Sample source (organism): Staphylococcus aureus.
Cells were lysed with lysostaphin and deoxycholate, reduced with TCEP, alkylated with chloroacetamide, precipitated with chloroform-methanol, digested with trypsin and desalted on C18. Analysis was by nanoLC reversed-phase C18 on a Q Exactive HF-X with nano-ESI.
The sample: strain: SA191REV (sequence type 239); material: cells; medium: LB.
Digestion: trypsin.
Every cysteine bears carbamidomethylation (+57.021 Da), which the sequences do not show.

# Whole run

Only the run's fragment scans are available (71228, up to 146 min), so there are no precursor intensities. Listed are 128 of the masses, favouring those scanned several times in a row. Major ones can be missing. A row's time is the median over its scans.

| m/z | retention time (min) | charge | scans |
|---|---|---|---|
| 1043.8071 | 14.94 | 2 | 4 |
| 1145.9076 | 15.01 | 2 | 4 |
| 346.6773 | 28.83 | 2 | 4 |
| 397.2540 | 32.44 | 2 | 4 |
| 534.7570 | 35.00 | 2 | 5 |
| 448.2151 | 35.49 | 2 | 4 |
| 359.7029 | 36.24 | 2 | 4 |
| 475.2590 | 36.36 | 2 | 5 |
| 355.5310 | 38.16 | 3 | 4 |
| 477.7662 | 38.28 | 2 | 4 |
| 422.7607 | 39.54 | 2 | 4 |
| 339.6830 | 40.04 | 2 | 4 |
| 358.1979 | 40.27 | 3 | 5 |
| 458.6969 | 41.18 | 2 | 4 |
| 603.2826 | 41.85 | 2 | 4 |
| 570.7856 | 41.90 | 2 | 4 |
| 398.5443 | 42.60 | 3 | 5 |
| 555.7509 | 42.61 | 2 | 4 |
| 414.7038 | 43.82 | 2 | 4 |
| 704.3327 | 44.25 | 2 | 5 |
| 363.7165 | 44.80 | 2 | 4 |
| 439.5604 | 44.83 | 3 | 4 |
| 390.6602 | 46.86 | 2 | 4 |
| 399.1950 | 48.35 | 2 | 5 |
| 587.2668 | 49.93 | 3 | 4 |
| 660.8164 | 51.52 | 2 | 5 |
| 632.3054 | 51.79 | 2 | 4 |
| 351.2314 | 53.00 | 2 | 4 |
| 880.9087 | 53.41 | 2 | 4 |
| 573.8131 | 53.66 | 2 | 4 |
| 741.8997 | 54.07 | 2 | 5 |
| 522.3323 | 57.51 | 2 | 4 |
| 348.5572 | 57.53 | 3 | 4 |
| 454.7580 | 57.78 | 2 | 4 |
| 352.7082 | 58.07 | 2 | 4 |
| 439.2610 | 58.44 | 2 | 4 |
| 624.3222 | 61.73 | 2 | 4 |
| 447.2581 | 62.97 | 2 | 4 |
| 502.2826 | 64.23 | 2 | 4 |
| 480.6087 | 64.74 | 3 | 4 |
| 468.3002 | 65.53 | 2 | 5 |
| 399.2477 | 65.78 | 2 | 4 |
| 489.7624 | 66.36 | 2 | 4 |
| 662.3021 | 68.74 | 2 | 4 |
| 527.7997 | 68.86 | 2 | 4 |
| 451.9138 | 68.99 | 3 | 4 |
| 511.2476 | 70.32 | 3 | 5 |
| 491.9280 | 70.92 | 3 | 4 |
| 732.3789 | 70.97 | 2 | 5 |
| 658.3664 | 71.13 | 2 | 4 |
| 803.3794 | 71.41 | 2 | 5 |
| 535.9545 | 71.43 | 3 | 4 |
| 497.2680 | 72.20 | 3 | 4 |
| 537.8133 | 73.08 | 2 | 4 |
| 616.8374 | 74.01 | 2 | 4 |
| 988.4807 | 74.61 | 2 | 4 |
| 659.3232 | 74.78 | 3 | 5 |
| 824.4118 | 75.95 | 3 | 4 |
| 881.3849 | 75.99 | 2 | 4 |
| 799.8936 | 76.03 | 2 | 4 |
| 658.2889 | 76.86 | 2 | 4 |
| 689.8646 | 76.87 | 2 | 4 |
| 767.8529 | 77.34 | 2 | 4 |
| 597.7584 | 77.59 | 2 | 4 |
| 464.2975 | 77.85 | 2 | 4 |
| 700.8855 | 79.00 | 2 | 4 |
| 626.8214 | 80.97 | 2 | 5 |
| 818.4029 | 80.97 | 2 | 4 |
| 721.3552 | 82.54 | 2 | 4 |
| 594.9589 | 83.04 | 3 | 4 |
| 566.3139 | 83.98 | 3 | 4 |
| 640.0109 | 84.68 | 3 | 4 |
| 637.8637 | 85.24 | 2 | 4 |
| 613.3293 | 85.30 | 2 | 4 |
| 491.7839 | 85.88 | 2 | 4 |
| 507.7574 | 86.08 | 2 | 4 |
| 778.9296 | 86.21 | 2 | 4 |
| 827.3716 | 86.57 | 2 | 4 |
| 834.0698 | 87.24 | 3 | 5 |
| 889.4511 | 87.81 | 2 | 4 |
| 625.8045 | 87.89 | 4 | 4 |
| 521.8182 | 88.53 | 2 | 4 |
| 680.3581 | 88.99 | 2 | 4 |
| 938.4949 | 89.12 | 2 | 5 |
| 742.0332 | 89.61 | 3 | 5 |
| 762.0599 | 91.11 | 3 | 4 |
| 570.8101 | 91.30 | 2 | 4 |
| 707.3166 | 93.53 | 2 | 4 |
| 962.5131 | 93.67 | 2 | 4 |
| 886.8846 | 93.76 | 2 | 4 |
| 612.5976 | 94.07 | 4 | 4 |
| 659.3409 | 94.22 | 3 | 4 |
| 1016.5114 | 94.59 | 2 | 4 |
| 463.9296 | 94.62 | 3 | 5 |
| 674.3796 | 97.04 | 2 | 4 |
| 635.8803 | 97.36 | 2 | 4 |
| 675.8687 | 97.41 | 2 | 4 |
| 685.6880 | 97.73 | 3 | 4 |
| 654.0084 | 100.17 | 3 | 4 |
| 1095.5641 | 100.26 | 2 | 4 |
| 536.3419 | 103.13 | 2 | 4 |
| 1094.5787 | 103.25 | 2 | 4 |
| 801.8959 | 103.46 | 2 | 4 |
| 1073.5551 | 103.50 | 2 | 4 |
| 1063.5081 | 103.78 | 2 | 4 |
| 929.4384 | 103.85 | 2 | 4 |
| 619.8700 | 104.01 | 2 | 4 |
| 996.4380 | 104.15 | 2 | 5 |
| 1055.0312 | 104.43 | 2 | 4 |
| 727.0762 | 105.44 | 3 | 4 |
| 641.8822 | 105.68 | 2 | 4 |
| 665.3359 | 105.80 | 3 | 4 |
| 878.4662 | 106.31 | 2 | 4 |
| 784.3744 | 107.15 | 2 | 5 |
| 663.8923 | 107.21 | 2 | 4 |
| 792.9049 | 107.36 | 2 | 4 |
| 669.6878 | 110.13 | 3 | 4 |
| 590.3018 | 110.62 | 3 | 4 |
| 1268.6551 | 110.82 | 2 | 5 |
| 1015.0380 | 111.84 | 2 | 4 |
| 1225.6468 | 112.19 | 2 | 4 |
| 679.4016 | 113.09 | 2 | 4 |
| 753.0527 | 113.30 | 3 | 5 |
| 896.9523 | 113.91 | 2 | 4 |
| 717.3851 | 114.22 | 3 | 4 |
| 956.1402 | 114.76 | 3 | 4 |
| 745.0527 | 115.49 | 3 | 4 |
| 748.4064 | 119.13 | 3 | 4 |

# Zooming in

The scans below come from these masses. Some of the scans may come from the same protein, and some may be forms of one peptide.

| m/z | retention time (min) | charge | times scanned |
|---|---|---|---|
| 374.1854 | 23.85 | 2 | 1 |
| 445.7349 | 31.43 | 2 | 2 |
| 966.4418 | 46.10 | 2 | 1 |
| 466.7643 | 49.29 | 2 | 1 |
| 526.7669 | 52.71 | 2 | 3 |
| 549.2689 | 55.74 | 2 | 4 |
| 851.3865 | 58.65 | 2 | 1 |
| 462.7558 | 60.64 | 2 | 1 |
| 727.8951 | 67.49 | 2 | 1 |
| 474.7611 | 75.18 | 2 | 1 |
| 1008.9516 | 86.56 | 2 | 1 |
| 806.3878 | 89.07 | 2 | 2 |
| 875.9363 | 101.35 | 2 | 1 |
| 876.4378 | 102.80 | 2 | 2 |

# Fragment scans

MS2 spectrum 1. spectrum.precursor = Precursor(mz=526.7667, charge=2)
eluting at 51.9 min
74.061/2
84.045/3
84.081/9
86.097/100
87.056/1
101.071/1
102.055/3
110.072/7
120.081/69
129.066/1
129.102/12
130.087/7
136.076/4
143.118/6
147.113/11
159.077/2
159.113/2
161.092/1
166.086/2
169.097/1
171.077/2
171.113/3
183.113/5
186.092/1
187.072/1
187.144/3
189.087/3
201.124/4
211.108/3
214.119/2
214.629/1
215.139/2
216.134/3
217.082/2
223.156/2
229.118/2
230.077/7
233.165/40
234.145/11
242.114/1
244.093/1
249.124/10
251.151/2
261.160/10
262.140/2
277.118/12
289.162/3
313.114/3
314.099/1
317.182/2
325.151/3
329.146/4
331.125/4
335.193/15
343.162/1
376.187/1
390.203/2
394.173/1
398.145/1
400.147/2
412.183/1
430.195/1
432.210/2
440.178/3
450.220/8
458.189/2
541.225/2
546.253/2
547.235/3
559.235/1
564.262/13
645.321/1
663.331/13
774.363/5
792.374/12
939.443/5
Call: IFEVNDTSK (confidence 0.99)
Source protein: Clumping factor B (clfB, Q99R07)
Annotated peaks: 86.10: immonium L/I, 120.08: immonium F, 233.17: a2, 335.19: y3, 663.33: y6, 564.26: y5, 792.37: y7, 277.12: internal-FE, 129.10: y1-H2O, 147.11: y1, 234.15: y2, 261.16: b2, 249.12: internal-FE-CO, 84.08: immonium K-NH3, 450.22: y4, 230.08: internal-ND, 130.09: y1-NH3, 939.44: y8, 774.36: y7-H2O, 201.12: internal-EV-CO, 329.15: internal-VND, 331.13: internal-NDT, 102.06: immonium E, 313.11: internal-NDT-H2O, 84.05: immonium E-H2O, 325.15: internal-EVN-H2O, 216.13: y2-H2O, 189.09: internal-TS, 547.24: y5-NH3, 211.11: internal-EV-H2O, 217.08: internal-DT, 74.06: immonium T, 229.12: internal-EV, 171.08: internal-TS-H2O, 214.12: internal-VN, 432.21: y4-H2O, 317.18: y3-H2O, 546.25: y5-H2O, 390.20: b3, 458.19: internal-EVND, 430.20: internal-VNDT, 87.06: immonium N, 343.16: internal-EVN, 161.09: internal-TS-CO, 645.32: y6-H2O, 376.19: internal-FEV

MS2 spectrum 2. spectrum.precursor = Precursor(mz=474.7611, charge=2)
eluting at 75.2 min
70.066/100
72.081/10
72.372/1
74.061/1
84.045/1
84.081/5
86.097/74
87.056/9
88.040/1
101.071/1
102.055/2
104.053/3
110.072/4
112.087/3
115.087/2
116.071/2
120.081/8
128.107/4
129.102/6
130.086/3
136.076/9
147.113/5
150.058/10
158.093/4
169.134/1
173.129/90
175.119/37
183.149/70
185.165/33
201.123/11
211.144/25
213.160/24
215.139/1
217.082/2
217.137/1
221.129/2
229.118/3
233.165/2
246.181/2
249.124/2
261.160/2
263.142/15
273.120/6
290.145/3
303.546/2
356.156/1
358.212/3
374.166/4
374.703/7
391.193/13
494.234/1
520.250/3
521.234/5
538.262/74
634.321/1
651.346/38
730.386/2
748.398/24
Call: SLPLFTDR (confidence 0.99)
Source protein: Clumping factor B (clfB, Q99R07)
Annotated peaks: 70.07: immonium P, 173.13: a2, 538.26: y4, 86.10: immonium L/I, 183.15: internal-LP-CO, 651.35: y5, 175.12: y1, 211.14: internal-LP, 748.40: y6, 391.19: y3, 201.12: b2, 120.08: immonium F, 374.70: y6++, 273.12: y2-NH3, 521.23: y4-NH3, 374.17: y3-NH3, 158.09: y1-NH3, 520.25: y4-H2O, 358.21: internal-PLF, 290.15: y2, 112.09: immonium R-NH3, 233.17: internal-LF-CO, 249.12: internal-FT, 217.08: internal-TD, 221.13: internal-FT-CO, 730.39: y6-H2O, 261.16: internal-LF, 634.32: y5-NH3, 88.04: immonium D, 74.06: immonium T

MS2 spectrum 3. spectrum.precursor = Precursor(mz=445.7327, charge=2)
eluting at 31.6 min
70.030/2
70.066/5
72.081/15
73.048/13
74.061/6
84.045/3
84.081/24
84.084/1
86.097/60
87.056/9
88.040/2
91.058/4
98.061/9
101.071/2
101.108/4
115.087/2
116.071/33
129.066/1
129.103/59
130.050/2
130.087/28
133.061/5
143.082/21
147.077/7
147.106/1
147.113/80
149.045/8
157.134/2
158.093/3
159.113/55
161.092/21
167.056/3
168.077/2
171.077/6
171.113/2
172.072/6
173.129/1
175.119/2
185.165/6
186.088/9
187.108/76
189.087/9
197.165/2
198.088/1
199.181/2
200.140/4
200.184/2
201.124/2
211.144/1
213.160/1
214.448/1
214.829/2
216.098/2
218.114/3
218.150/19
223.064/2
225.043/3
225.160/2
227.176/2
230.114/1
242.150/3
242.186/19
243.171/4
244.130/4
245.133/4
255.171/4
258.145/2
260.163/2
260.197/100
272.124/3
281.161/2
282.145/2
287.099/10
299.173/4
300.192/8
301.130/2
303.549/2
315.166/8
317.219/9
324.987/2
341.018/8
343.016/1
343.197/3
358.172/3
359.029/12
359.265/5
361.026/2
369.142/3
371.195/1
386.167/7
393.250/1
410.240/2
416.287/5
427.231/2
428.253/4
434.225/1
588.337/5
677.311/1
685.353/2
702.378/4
Call: STNGDVVAK (confidence 0.99)
Source protein: Clumping factor B (clfB, Q99R07)
Annotated peaks: 147.11: y1, 129.10: y1-H2O, 130.09: y1-NH3, 84.08: immonium K-NH3, 161.09: a2, 218.15: y2, 72.08: immonium V, 287.10: internal-NGD, 87.06: immonium N, 317.22: y3, 189.09: b2, 300.19: y3-NH3, 386.17: internal-NGDV, 74.06: immonium T, 171.08: b2-H2O, 416.29: y4, 588.34: y6, 200.14: y2-H2O, 101.11: immonium K, 702.38: y7, 272.12: internal-GDV, 685.35: y7-NH3, 88.04: immonium D, 201.12: y2-NH3, 371.20: internal-GDVV

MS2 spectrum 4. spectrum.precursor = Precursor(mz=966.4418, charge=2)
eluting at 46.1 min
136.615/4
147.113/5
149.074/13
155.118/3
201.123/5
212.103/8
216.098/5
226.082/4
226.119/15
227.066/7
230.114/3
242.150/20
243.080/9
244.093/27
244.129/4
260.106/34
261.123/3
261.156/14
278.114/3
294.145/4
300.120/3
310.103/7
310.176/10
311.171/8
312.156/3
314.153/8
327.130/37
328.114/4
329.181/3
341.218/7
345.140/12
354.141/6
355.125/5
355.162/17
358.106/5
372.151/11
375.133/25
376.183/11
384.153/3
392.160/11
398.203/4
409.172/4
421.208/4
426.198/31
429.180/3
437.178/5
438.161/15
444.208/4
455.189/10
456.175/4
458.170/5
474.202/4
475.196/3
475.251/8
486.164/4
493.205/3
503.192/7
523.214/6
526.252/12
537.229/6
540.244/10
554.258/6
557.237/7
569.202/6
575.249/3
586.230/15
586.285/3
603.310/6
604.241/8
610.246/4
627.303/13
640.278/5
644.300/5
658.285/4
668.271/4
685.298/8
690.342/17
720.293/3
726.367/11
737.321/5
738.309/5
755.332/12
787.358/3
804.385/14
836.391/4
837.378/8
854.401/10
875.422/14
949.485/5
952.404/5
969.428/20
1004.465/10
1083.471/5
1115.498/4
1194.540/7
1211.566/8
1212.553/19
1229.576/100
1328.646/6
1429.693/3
Call: MQDQTVPQEANSQVDNK (confidence 0.99)
Source protein: Clumping factor B (clfB, Q99R07)
Annotated peaks: 1229.58: y11, 327.13: internal-DQT-H2O, 260.11: b2, 426.20: internal-PQEA, 375.13: b3, 1212.55: y11-NH3, 355.16: internal-PQE, 690.34: y6, 586.23: b5-H2O, 875.42: y8, 261.16: y2, 804.39: y7, 345.14: internal-DQT, 376.18: y3, 372.15: internal-QDQ, 540.24: internal-PQEAN, 1004.47: y9, 243.08: b2-NH3, 1211.57: y11-H2O, 311.17: internal-QTV-H2O, 475.25: y4, 604.24: b5, 685.30: b6-H2O, 503.19: b4, 603.31: y5, 1328.65: y12, 358.11: b3-NH3, 147.11: y1, 486.16: b4-NH3, 1115.50: y10-NH3, 244.13: y2-NH3, 444.21: internal-DQTV, 1429.69: y13, 586.29: y5-NH3, 329.18: internal-QTV, 787.36: y7-NH3, 475.20: a4

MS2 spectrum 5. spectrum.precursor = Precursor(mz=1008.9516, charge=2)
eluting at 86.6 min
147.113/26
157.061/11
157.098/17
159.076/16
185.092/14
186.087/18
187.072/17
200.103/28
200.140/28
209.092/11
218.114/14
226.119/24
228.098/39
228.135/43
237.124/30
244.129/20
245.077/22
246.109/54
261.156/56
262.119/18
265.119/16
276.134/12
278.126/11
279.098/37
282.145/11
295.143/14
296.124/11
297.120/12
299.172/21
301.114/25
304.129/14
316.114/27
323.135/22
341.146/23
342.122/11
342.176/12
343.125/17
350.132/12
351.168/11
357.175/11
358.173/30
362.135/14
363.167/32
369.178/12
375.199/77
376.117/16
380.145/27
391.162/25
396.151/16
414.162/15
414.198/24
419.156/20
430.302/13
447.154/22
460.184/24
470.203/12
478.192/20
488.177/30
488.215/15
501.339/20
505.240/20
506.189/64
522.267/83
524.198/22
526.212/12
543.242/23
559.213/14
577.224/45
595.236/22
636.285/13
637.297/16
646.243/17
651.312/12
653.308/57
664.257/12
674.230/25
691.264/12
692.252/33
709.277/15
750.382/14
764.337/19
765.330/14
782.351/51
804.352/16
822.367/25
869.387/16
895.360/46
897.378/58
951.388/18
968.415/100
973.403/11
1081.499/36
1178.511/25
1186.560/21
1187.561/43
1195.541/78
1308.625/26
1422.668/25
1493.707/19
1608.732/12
Call: SGTYDANINIADEMFNNK (confidence 0.99)
Source protein: Clumping factor B (clfB, Q99R07)
Annotated peaks: 968.42: y8, 522.27: y4, 1195.54: y10, 375.20: y3, 506.19: b5-H2O, 897.38: y7, 653.31: y5, 261.16: y2, 246.11: b3, 782.35: y6, 577.22: b6-H2O, 228.14: internal-NI, 228.10: b3-H2O, 279.10: internal-YD, 1081.50: y9, 692.25: b7-NH3, 358.17: y3-NH3, 237.12: internal-TY-CO, 200.14: internal-NI-CO, 380.15: internal-TYD, 316.11: internal-ADE, 147.11: y1, 1308.63: y11, 391.16: b4-H2O, 822.37: b8, 301.11: internal-DAN, 1422.67: y12, 1178.51: y10-NH3, 414.20: internal-DANI, 595.24: b6, 447.15: internal-ADEM, 245.08: internal-DE, 524.20: b5, 299.17: internal-ANI, 244.13: y2-NH3, 505.24: y4-NH3, 1493.71: y13, 764.34: y6-H2O, 951.39: y8-NH3, 262.12: internal-FN, 186.09: internal-AN, 187.07: internal-DA, 804.35: b8-H2O, 376.12: internal-DEM, 265.12: internal-TY, 159.08: internal-GT, 709.28: b7, 218.11: a3, 765.33: y6-NH3, 362.14: internal-TYD-H2O, 636.29: y5-NH3, 342.18: internal-NIN, 350.13: internal-YDA, 691.26: b7-H2O, 1608.73: y14

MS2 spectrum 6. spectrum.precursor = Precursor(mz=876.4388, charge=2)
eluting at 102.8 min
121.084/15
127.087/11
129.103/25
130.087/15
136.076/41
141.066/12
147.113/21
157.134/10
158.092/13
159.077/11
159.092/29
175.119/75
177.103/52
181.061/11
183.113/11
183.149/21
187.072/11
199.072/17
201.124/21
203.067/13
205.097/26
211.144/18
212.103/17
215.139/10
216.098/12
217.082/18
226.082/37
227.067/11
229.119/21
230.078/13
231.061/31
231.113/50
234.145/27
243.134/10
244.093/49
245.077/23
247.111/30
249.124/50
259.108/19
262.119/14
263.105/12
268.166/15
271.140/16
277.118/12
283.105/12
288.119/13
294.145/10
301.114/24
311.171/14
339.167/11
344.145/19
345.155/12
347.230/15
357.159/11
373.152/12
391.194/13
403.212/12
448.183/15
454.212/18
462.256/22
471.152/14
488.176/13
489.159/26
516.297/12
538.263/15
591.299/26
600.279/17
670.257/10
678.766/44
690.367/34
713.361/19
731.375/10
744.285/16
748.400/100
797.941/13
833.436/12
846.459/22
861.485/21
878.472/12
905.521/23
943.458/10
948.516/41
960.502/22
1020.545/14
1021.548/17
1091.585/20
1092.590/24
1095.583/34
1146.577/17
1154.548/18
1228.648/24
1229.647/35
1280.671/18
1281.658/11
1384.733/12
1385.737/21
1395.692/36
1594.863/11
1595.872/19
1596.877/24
Compared with scan 2, the neutral mass is about 803.36 Da heavier. Recurring here: that scan's y1, y3, y4 and y6.
Call: ENIN[+0.9840]GQFSLPLFTDR (confidence 0.90)
Source protein: Clumping factor B (clfB, Q99R07)
Annotated peaks: 748.40: y6, 175.12: y1, 244.09: b2, 948.52: y8, 226.08: b2-H2O, 1395.69: y12, 1095.58: y9, 301.11: internal-N[+0.9840]GQ, 861.49: y7, 1280.67: y11, 538.26: y4, 448.18: internal-N[+0.9840]GQF, 391.19: y3, 158.09: y1-NH3, 216.10: a2, 227.07: b2-NH3, 339.17: b3-H2O, 731.38: y6-NH3

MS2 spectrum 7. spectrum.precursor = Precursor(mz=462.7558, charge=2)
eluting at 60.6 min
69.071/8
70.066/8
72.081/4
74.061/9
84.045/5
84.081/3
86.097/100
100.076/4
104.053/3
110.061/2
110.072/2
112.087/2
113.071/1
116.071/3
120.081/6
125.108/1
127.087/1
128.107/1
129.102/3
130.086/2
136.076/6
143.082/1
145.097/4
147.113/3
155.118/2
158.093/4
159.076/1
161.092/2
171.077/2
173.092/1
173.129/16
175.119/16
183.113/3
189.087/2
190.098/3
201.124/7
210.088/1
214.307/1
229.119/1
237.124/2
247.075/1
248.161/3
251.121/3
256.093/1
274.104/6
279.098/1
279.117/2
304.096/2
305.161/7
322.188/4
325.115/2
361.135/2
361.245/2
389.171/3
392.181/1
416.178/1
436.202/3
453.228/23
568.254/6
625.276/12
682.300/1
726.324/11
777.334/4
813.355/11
Call: ATYDILTK (confidence 0.90)
Source protein: Clumping factor B (clfB, Q99R07)
Annotated peaks: 86.10: immonium L/I, 74.06: immonium T, 136.08: immonium Y, 145.10: a2, 129.10: y1-H2O, 147.11: y1, 84.08: immonium K-NH3, 248.16: y2, 130.09: y1-NH3, 361.25: y3, 392.18: internal-YDI, 173.09: b2

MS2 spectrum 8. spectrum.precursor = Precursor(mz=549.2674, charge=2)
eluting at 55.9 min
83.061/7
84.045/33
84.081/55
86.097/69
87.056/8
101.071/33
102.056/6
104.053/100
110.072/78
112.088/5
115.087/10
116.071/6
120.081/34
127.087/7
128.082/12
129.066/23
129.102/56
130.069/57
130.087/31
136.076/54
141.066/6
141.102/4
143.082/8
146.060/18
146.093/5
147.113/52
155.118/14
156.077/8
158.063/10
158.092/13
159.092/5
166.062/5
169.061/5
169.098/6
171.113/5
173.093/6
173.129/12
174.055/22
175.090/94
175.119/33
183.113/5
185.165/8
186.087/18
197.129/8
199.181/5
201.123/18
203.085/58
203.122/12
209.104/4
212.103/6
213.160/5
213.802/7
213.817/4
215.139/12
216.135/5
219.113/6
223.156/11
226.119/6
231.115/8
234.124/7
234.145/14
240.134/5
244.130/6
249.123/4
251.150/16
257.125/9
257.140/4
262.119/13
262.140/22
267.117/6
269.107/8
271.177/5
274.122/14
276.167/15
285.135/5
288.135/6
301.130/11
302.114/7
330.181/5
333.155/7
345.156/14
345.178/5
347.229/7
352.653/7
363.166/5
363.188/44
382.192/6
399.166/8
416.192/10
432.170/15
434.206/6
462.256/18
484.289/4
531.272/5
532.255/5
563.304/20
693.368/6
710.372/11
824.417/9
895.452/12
Call: MAANFTVTDK (confidence 0.99)
Source protein: Clumping factor B (clfB, Q99R07)
Annotated peaks: 104.05: immonium M, 175.09: a2, 203.09: b2, 129.10: y1-H2O, 84.08: immonium K-NH3, 147.11: y1, 363.19: y3, 120.08: immonium F, 130.09: y1-NH3, 262.14: y2, 563.30: y5, 462.26: y4, 345.16: internal-NFT-H2O, 274.12: b3, 895.45: y8, 710.37: y6, 257.13: internal-AAN, 824.42: y7, 87.06: immonium N, 333.16: internal-ANF, 244.13: y2-H2O, 434.21: internal-ANFT, 345.18: y3-H2O, 363.17: internal-NFT

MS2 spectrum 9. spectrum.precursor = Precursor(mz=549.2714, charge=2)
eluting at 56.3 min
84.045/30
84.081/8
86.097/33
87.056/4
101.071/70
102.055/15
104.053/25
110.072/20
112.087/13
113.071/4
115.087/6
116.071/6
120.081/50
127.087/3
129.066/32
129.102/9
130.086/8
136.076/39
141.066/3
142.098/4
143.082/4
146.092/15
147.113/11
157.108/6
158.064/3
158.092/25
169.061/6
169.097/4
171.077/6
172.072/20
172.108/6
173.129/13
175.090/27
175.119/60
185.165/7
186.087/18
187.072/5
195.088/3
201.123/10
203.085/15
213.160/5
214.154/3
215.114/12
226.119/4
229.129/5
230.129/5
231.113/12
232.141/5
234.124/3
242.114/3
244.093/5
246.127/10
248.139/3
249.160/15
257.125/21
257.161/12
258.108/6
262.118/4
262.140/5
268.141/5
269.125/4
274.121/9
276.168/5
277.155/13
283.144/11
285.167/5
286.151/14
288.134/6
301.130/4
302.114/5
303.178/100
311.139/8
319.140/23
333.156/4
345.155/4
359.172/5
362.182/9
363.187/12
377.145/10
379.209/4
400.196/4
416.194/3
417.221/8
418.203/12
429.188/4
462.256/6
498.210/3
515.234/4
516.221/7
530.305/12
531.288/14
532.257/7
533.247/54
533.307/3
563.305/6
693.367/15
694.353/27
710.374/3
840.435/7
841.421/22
Same precursor as scan 8 and at about the same time. Recurring here: scan 8's b2, b3, y1, y2, y3, y4, y5 and y6.
Call: MAANFTVTDK (confidence 0.90)
Source protein: Clumping factor B (clfB, Q99R07)
Annotated peaks: 120.08: immonium F, 175.09: a2, 104.05: immonium M, 203.09: b2, 363.19: y3, 147.11: y1, 246.13: a3, 274.12: b3, 129.10: y1-H2O, 84.08: immonium K-NH3, 130.09: y1-NH3, 462.26: y4, 563.31: y5, 262.14: y2, 87.06: immonium N, 710.37: y6

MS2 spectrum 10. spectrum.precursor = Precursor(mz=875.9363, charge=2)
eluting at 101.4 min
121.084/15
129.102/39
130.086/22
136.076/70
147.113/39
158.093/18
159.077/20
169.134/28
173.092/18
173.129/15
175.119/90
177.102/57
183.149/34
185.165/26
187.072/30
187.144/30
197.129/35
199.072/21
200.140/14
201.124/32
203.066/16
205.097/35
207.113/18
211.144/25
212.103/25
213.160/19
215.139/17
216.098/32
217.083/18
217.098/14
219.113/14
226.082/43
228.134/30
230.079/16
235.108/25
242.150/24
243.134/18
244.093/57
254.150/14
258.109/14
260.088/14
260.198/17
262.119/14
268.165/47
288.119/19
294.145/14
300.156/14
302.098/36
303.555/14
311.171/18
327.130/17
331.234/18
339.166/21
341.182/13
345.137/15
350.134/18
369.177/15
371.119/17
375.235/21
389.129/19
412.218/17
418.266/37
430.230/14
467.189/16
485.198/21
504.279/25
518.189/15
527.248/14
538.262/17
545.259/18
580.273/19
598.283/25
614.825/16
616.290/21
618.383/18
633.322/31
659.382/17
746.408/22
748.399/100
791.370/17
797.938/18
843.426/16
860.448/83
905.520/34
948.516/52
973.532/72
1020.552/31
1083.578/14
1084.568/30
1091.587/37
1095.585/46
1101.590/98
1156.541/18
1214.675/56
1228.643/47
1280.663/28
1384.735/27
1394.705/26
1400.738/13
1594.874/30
Compared with scan 6, the neutral mass is about 1.01 Da lighter. The peaks in common include that scan's b2, y1, y4, y6, y8, y9 and y11. Shifted by that mass: scan 6's y12 to 1394.71.
Call: ENINGQFSLPLFTDR (confidence 0.90)
Source protein: Clumping factor B (clfB, Q99R07)
Annotated peaks: 748.40: y6, 175.12: y1, 244.09: b2, 948.52: y8, 1095.59: y9, 226.08: b2-H2O, 216.10: a2, 1280.66: y11, 1394.71: y12, 339.17: b3-H2O, 158.09: y1-NH3, 538.26: y4
Probably mixed in: FSDGEIQINIEESIR, charge 2, m/z 875.44; its peaks: 235.11: b2, 350.13: b3, 375.24: y3, 504.28: y4, 633.32: y5, 746.41: y6, 860.45: y7, 973.53: y8, 1101.59: y9, 1214.68: y10, 1400.74: y12

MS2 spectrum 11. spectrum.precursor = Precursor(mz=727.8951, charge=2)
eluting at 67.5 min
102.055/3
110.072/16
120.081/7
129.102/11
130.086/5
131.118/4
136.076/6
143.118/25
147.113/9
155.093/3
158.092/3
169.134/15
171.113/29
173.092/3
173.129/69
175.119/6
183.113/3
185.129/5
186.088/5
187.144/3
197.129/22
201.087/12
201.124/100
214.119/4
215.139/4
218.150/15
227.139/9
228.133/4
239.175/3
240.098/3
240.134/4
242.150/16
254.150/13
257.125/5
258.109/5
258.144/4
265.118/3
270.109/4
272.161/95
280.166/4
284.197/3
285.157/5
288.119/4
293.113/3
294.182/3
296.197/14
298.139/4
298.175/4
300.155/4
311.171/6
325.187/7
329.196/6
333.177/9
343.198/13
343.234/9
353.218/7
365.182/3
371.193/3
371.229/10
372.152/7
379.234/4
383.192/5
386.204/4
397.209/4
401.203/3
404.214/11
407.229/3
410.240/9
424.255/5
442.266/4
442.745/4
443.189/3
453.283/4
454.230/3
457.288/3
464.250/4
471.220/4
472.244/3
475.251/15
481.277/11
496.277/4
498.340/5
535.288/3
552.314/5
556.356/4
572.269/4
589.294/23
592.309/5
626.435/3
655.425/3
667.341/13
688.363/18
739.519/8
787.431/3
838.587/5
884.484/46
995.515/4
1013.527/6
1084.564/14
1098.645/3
Call: SLAVAEPVVNAADAK (confidence 0.99)
Source protein: Clumping factor B (clfB, Q99R07)
Annotated peaks: 201.12: b2, 272.16: b3, 173.13: a2, 884.48: y9, 171.11: internal-AV, 143.12: internal-AV-CO, 589.29: y6, 197.13: internal-PV, 688.36: y7, 242.15: internal-AVA, 169.13: internal-PV-CO, 218.15: y2, 475.25: y5, 296.20: internal-PVV, 1084.56: y11, 254.15: b3-H2O, 201.09: internal-AE, 404.21: y4, 129.10: y1-H2O, 481.28: internal-PVVNA, 371.23: b4, 410.24: internal-PVVN, 343.23: a4, 147.11: y1, 333.18: y3, 353.22: b4-H2O, 372.15: internal-NAAD, 1013.53: y10, 552.31: internal-PVVNAA, 186.09: internal-NA, 285.16: internal-VNA, 130.09: y1-NH3, 258.11: internal-AAD, 185.13: internal-LA, 424.26: b5-H2O, 257.13: internal-NAA, 300.16: internal-VAE, 214.12: internal-VN, 572.27: y6-NH3, 298.14: internal-AEP, 386.20: y4-H2O, 442.27: b5, 442.75: y9++, 397.21: internal-VAEP, 995.52: y10-H2O, 787.43: y8, 173.09: internal-AE-CO, 284.20: internal-LAV, 158.09: internal-NA-CO, 183.11: b2-H2O, 102.06: immonium E, 371.19: internal-AVAE

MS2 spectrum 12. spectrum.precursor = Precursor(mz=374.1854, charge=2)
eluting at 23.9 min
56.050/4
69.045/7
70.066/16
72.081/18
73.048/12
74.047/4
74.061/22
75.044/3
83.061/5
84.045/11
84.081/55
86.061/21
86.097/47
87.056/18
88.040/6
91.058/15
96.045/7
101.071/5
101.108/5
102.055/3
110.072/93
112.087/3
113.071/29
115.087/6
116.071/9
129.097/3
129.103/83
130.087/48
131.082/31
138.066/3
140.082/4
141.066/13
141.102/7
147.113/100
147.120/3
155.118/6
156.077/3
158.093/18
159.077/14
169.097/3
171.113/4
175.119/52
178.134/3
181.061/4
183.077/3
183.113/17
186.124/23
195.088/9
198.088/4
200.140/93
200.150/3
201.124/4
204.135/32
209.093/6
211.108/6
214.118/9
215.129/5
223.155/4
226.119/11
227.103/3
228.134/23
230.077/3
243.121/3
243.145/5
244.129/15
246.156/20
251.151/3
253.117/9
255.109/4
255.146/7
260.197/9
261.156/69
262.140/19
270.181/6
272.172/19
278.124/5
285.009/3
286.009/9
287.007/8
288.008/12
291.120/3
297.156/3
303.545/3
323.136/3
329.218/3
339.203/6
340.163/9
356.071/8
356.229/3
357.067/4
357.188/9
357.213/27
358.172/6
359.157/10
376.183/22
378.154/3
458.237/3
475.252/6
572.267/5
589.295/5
Call: GTNVNDK (confidence 0.98)
Source protein: Clumping factor B (clfB, Q99R07) (or a close relative)
Annotated peaks: 147.11: y1, 129.10: y1-H2O, 84.08: immonium K-NH3, 130.09: y1-NH3, 131.08: a2, 376.18: y3, 74.06: immonium T, 262.14: y2, 72.08: immonium V, 87.06: immonium N, 244.13: y2-H2O, 159.08: b2, 141.07: b2-H2O, 359.16: y3-NH3, 358.17: y3-H2O, 88.04: immonium D, 475.25: y4, 101.11: immonium K, 572.27: y5-NH3, 589.30: y5, 255.11: b3-H2O

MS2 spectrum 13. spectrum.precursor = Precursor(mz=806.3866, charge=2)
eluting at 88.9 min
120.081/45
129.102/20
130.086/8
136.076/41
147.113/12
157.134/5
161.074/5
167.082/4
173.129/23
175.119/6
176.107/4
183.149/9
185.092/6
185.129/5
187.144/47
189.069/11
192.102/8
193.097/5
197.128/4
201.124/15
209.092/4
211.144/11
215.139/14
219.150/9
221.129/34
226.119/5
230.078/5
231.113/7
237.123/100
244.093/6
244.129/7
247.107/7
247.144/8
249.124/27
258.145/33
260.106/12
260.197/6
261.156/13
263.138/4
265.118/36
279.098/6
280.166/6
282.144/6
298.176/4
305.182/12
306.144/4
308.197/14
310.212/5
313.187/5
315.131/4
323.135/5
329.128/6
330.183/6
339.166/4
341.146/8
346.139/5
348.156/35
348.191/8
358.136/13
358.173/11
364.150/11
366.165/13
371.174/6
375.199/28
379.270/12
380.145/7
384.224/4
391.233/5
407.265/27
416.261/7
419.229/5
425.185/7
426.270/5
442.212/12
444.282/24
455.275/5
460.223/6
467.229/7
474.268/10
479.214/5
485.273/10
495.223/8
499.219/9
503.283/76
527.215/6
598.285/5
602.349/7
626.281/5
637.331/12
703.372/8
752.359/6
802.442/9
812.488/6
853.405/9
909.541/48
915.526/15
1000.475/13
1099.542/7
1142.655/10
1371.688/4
Call: TYTFVFTDYVNNK (confidence 0.99)
Source protein: Clumping factor B (clfB, Q99R07)
Annotated peaks: 237.12: a2, 120.08: immonium F, 136.08: immonium Y, 265.12: b2, 348.16: b3-H2O, 375.20: y3, 129.10: y1-H2O, 366.17: b3, 1000.48: y8, 261.16: y2, 637.33: y5, 147.11: y1, 364.15: internal-FTD, 358.17: y3-NH3, 474.27: y4, 853.41: y7, 130.09: y1-NH3, 348.19: internal-TFV, 495.22: b4-H2O, 380.15: internal-TDY, 247.11: b2-H2O, 1099.54: y9, 244.13: y2-NH3, 330.18: internal-TFV-H2O, 752.36: y6, 527.22: internal-FTDY, 479.21: internal-TDYV, 346.14: internal-FTD-H2O
Probably mixed in: NDQINILVATDVAAR, charge 2, m/z 806.94; its peaks: 175.12: y1, 230.08: b2, 358.14: b3, 416.26: y4, 703.37: y7, 802.44: y8, 915.53: y9, 1142.66: y11

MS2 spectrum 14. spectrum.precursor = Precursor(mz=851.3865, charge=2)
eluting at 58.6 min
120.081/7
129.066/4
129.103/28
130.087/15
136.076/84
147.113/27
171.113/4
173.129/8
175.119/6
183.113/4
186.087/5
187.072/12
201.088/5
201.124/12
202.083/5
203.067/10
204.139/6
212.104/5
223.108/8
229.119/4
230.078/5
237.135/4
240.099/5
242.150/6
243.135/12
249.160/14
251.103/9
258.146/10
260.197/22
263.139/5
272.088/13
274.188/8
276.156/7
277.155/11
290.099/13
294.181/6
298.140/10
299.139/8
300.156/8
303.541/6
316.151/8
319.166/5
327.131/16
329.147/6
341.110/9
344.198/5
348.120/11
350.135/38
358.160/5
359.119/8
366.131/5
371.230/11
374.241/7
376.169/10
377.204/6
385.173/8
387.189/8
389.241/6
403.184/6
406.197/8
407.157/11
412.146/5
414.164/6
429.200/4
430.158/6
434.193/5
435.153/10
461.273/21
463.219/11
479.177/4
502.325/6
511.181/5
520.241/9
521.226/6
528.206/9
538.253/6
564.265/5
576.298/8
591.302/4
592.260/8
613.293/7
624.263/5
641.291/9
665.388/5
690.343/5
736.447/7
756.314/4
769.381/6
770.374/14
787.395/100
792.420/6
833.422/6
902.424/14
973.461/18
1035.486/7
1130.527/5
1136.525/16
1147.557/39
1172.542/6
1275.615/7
Call: LSDSYYADPNDSNLK (confidence 0.99)
Source protein: Clumping factor B (clfB, Q99R07)
Annotated peaks: 787.40: y7, 136.08: immonium Y, 350.14: internal-YAD, 129.10: y1-H2O, 147.11: y1, 260.20: y2, 461.27: y4, 973.46: y9, 327.13: internal-DPN, 1136.53: y10, 130.09: y1-NH3, 902.42: y8, 770.37: y7-NH3, 272.09: internal-SDS-H2O, 290.10: internal-SDS, 201.12: b2, 348.12: internal-DSY-H2O, 298.14: b3-H2O, 641.29: y11-H2O++, 528.21: internal-PNDSN, 173.13: a2, 576.30: y5, 385.17: b4-H2O, 316.15: b3, 374.24: y3, 403.18: b4, 769.38: y7-H2O, 414.16: internal-SYY, 690.34: y6, 366.13: internal-DSY, 183.11: b2-H2O

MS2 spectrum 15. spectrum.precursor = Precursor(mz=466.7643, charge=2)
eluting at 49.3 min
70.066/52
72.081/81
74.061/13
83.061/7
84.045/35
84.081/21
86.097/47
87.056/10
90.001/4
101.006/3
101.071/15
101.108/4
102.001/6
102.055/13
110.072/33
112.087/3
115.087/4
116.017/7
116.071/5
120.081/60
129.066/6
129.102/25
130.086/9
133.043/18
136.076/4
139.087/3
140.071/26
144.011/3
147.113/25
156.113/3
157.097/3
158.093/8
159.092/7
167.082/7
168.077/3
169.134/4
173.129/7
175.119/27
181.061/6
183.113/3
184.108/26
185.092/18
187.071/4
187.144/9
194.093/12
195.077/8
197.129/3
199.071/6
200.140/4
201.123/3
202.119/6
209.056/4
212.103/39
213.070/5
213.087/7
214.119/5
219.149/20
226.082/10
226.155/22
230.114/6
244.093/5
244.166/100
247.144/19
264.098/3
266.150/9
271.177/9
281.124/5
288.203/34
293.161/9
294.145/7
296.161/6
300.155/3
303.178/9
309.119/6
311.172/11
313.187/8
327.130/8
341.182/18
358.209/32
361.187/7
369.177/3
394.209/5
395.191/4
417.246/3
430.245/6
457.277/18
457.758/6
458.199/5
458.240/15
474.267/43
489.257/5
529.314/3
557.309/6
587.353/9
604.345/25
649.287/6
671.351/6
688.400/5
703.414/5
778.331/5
Call: QTVFVNPK (confidence 0.99)
Source protein: Clumping factor B (clfB, Q99R07)
Annotated peaks: 244.17: y2, 72.08: immonium V, 120.08: immonium F, 70.07: immonium P, 212.10: b2-H2O, 84.05: immonium Q-NH3, 358.21: y3, 129.10: y1-H2O, 147.11: y1, 604.35: y5, 226.16: y2-H2O, 84.08: immonium K-NH3, 219.15: internal-VF-CO, 247.14: internal-VF, 457.28: y4, 341.18: y3-NH3, 458.24: b4-H2O, 101.07: a1, 74.06: immonium T, 311.17: b3-H2O, 87.06: immonium N, 130.09: y1-NH3, 173.13: internal-TV-CO, 361.19: internal-FVN, 213.09: b2-NH3, 557.31: b5-H2O, 230.11: b2, 671.35: b6-H2O, 202.12: a2, 457.76: prec-H2O++, 703.41: y6, 214.12: internal-VN, 101.11: immonium K, 201.12: internal-TV, 183.11: internal-TV-H2O
Probably mixed in: CPNIHECWGAR, charge 3, m/z 467.20; its peaks: 175.12: y1, 303.18: y3, 489.26: y4, 649.29: y5, 778.33: y6

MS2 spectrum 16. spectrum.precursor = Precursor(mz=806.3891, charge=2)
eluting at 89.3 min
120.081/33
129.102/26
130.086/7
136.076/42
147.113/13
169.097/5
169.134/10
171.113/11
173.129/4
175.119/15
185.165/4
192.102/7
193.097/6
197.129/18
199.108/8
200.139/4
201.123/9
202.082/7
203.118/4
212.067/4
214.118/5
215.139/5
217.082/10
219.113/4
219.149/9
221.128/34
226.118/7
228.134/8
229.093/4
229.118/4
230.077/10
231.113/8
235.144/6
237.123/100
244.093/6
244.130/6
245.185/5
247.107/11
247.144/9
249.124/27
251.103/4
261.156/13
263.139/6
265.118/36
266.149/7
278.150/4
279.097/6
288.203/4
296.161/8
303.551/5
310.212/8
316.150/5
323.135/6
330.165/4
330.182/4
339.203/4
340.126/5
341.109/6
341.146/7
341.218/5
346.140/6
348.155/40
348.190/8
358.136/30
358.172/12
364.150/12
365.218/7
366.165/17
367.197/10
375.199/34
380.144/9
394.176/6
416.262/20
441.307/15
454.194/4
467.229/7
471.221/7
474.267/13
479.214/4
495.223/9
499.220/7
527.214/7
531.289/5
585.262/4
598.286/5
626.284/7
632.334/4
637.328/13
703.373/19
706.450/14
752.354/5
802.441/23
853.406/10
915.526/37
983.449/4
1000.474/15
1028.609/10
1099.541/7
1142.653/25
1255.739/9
The same precursor as scan 13 and at about the same time. Recurring here: that scan's y2, y3, y4, y5, y6, y7, y8 and y9.
Call: TYTFVFTDYVNNK (confidence 0.99)
Source protein: Clumping factor B (clfB, Q99R07)
Annotated peaks: 237.12: a2, 136.08: immonium Y, 348.16: b3-H2O, 265.12: b2, 375.20: y3, 120.08: immonium F, 129.10: y1-H2O, 366.17: b3, 1000.47: y8, 261.16: y2, 474.27: y4, 147.11: y1, 637.33: y5, 364.15: internal-FTD, 358.17: y3-NH3, 247.11: b2-H2O, 853.41: y7, 380.14: internal-TDY, 495.22: b4-H2O, 348.19: internal-TFV, 1099.54: y9, 527.21: internal-FTDY, 130.09: y1-NH3, 346.14: internal-FTD-H2O, 244.13: y2-NH3, 752.35: y6, 479.21: internal-TDYV, 983.45: y8-NH3, 330.18: internal-TFV-H2O
Probably mixed in: NDQINILVATDVAAR, charge 2, m/z 806.94; its peaks: 175.12: y1, 230.08: b2, 358.14: b3, 416.26: y4, 471.22: b4, 531.29: y5, 585.26: b5, 632.33: y6, 703.37: y7, 802.44: y8, 915.53: y9, 1028.61: y10, 1142.65: y11, 1255.74: y12

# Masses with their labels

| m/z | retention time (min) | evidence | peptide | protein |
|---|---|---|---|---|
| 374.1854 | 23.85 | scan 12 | GTNVNDK | clfB (or a close relative) |
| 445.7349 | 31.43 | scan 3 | STNGDVVAK | clfB |
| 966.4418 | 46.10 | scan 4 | MQDQTVPQEANSQVDNK | clfB |
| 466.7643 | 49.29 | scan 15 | QTVFVNPK | clfB |
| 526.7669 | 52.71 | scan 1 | IFEVNDTSK | clfB |
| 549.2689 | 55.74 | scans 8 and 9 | MAANFTVTDK | clfB |
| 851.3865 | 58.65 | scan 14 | LSDSYYADPNDSNLK | clfB |
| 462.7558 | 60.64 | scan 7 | ATYDILTK | clfB |
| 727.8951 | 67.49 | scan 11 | SLAVAEPVVNAADAK | clfB |
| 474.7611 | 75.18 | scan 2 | SLPLFTDR | clfB |
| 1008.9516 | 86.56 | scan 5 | SGTYDANINIADEMFNNK | clfB |
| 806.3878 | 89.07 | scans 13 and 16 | TYTFVFTDYVNNK | clfB |
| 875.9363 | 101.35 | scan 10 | ENINGQFSLPLFTDR | clfB |
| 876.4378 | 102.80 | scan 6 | ENIN[+0.9840]GQFSLPLFTDR | clfB |

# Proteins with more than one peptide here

- Scans 1, 2, 3, 4, 5, 6, 7, 8, 9, 10, 11, 12, 13, 14, 15 and 16: 13 peptides of Clumping factor B (clfB, Q99R07). These scans cover residues 133-149, 197-218, 241-250, 287-331, 337-354, 392-399 and 433-456 of its 877 residues. 1 of the peptides could also come from a close relative.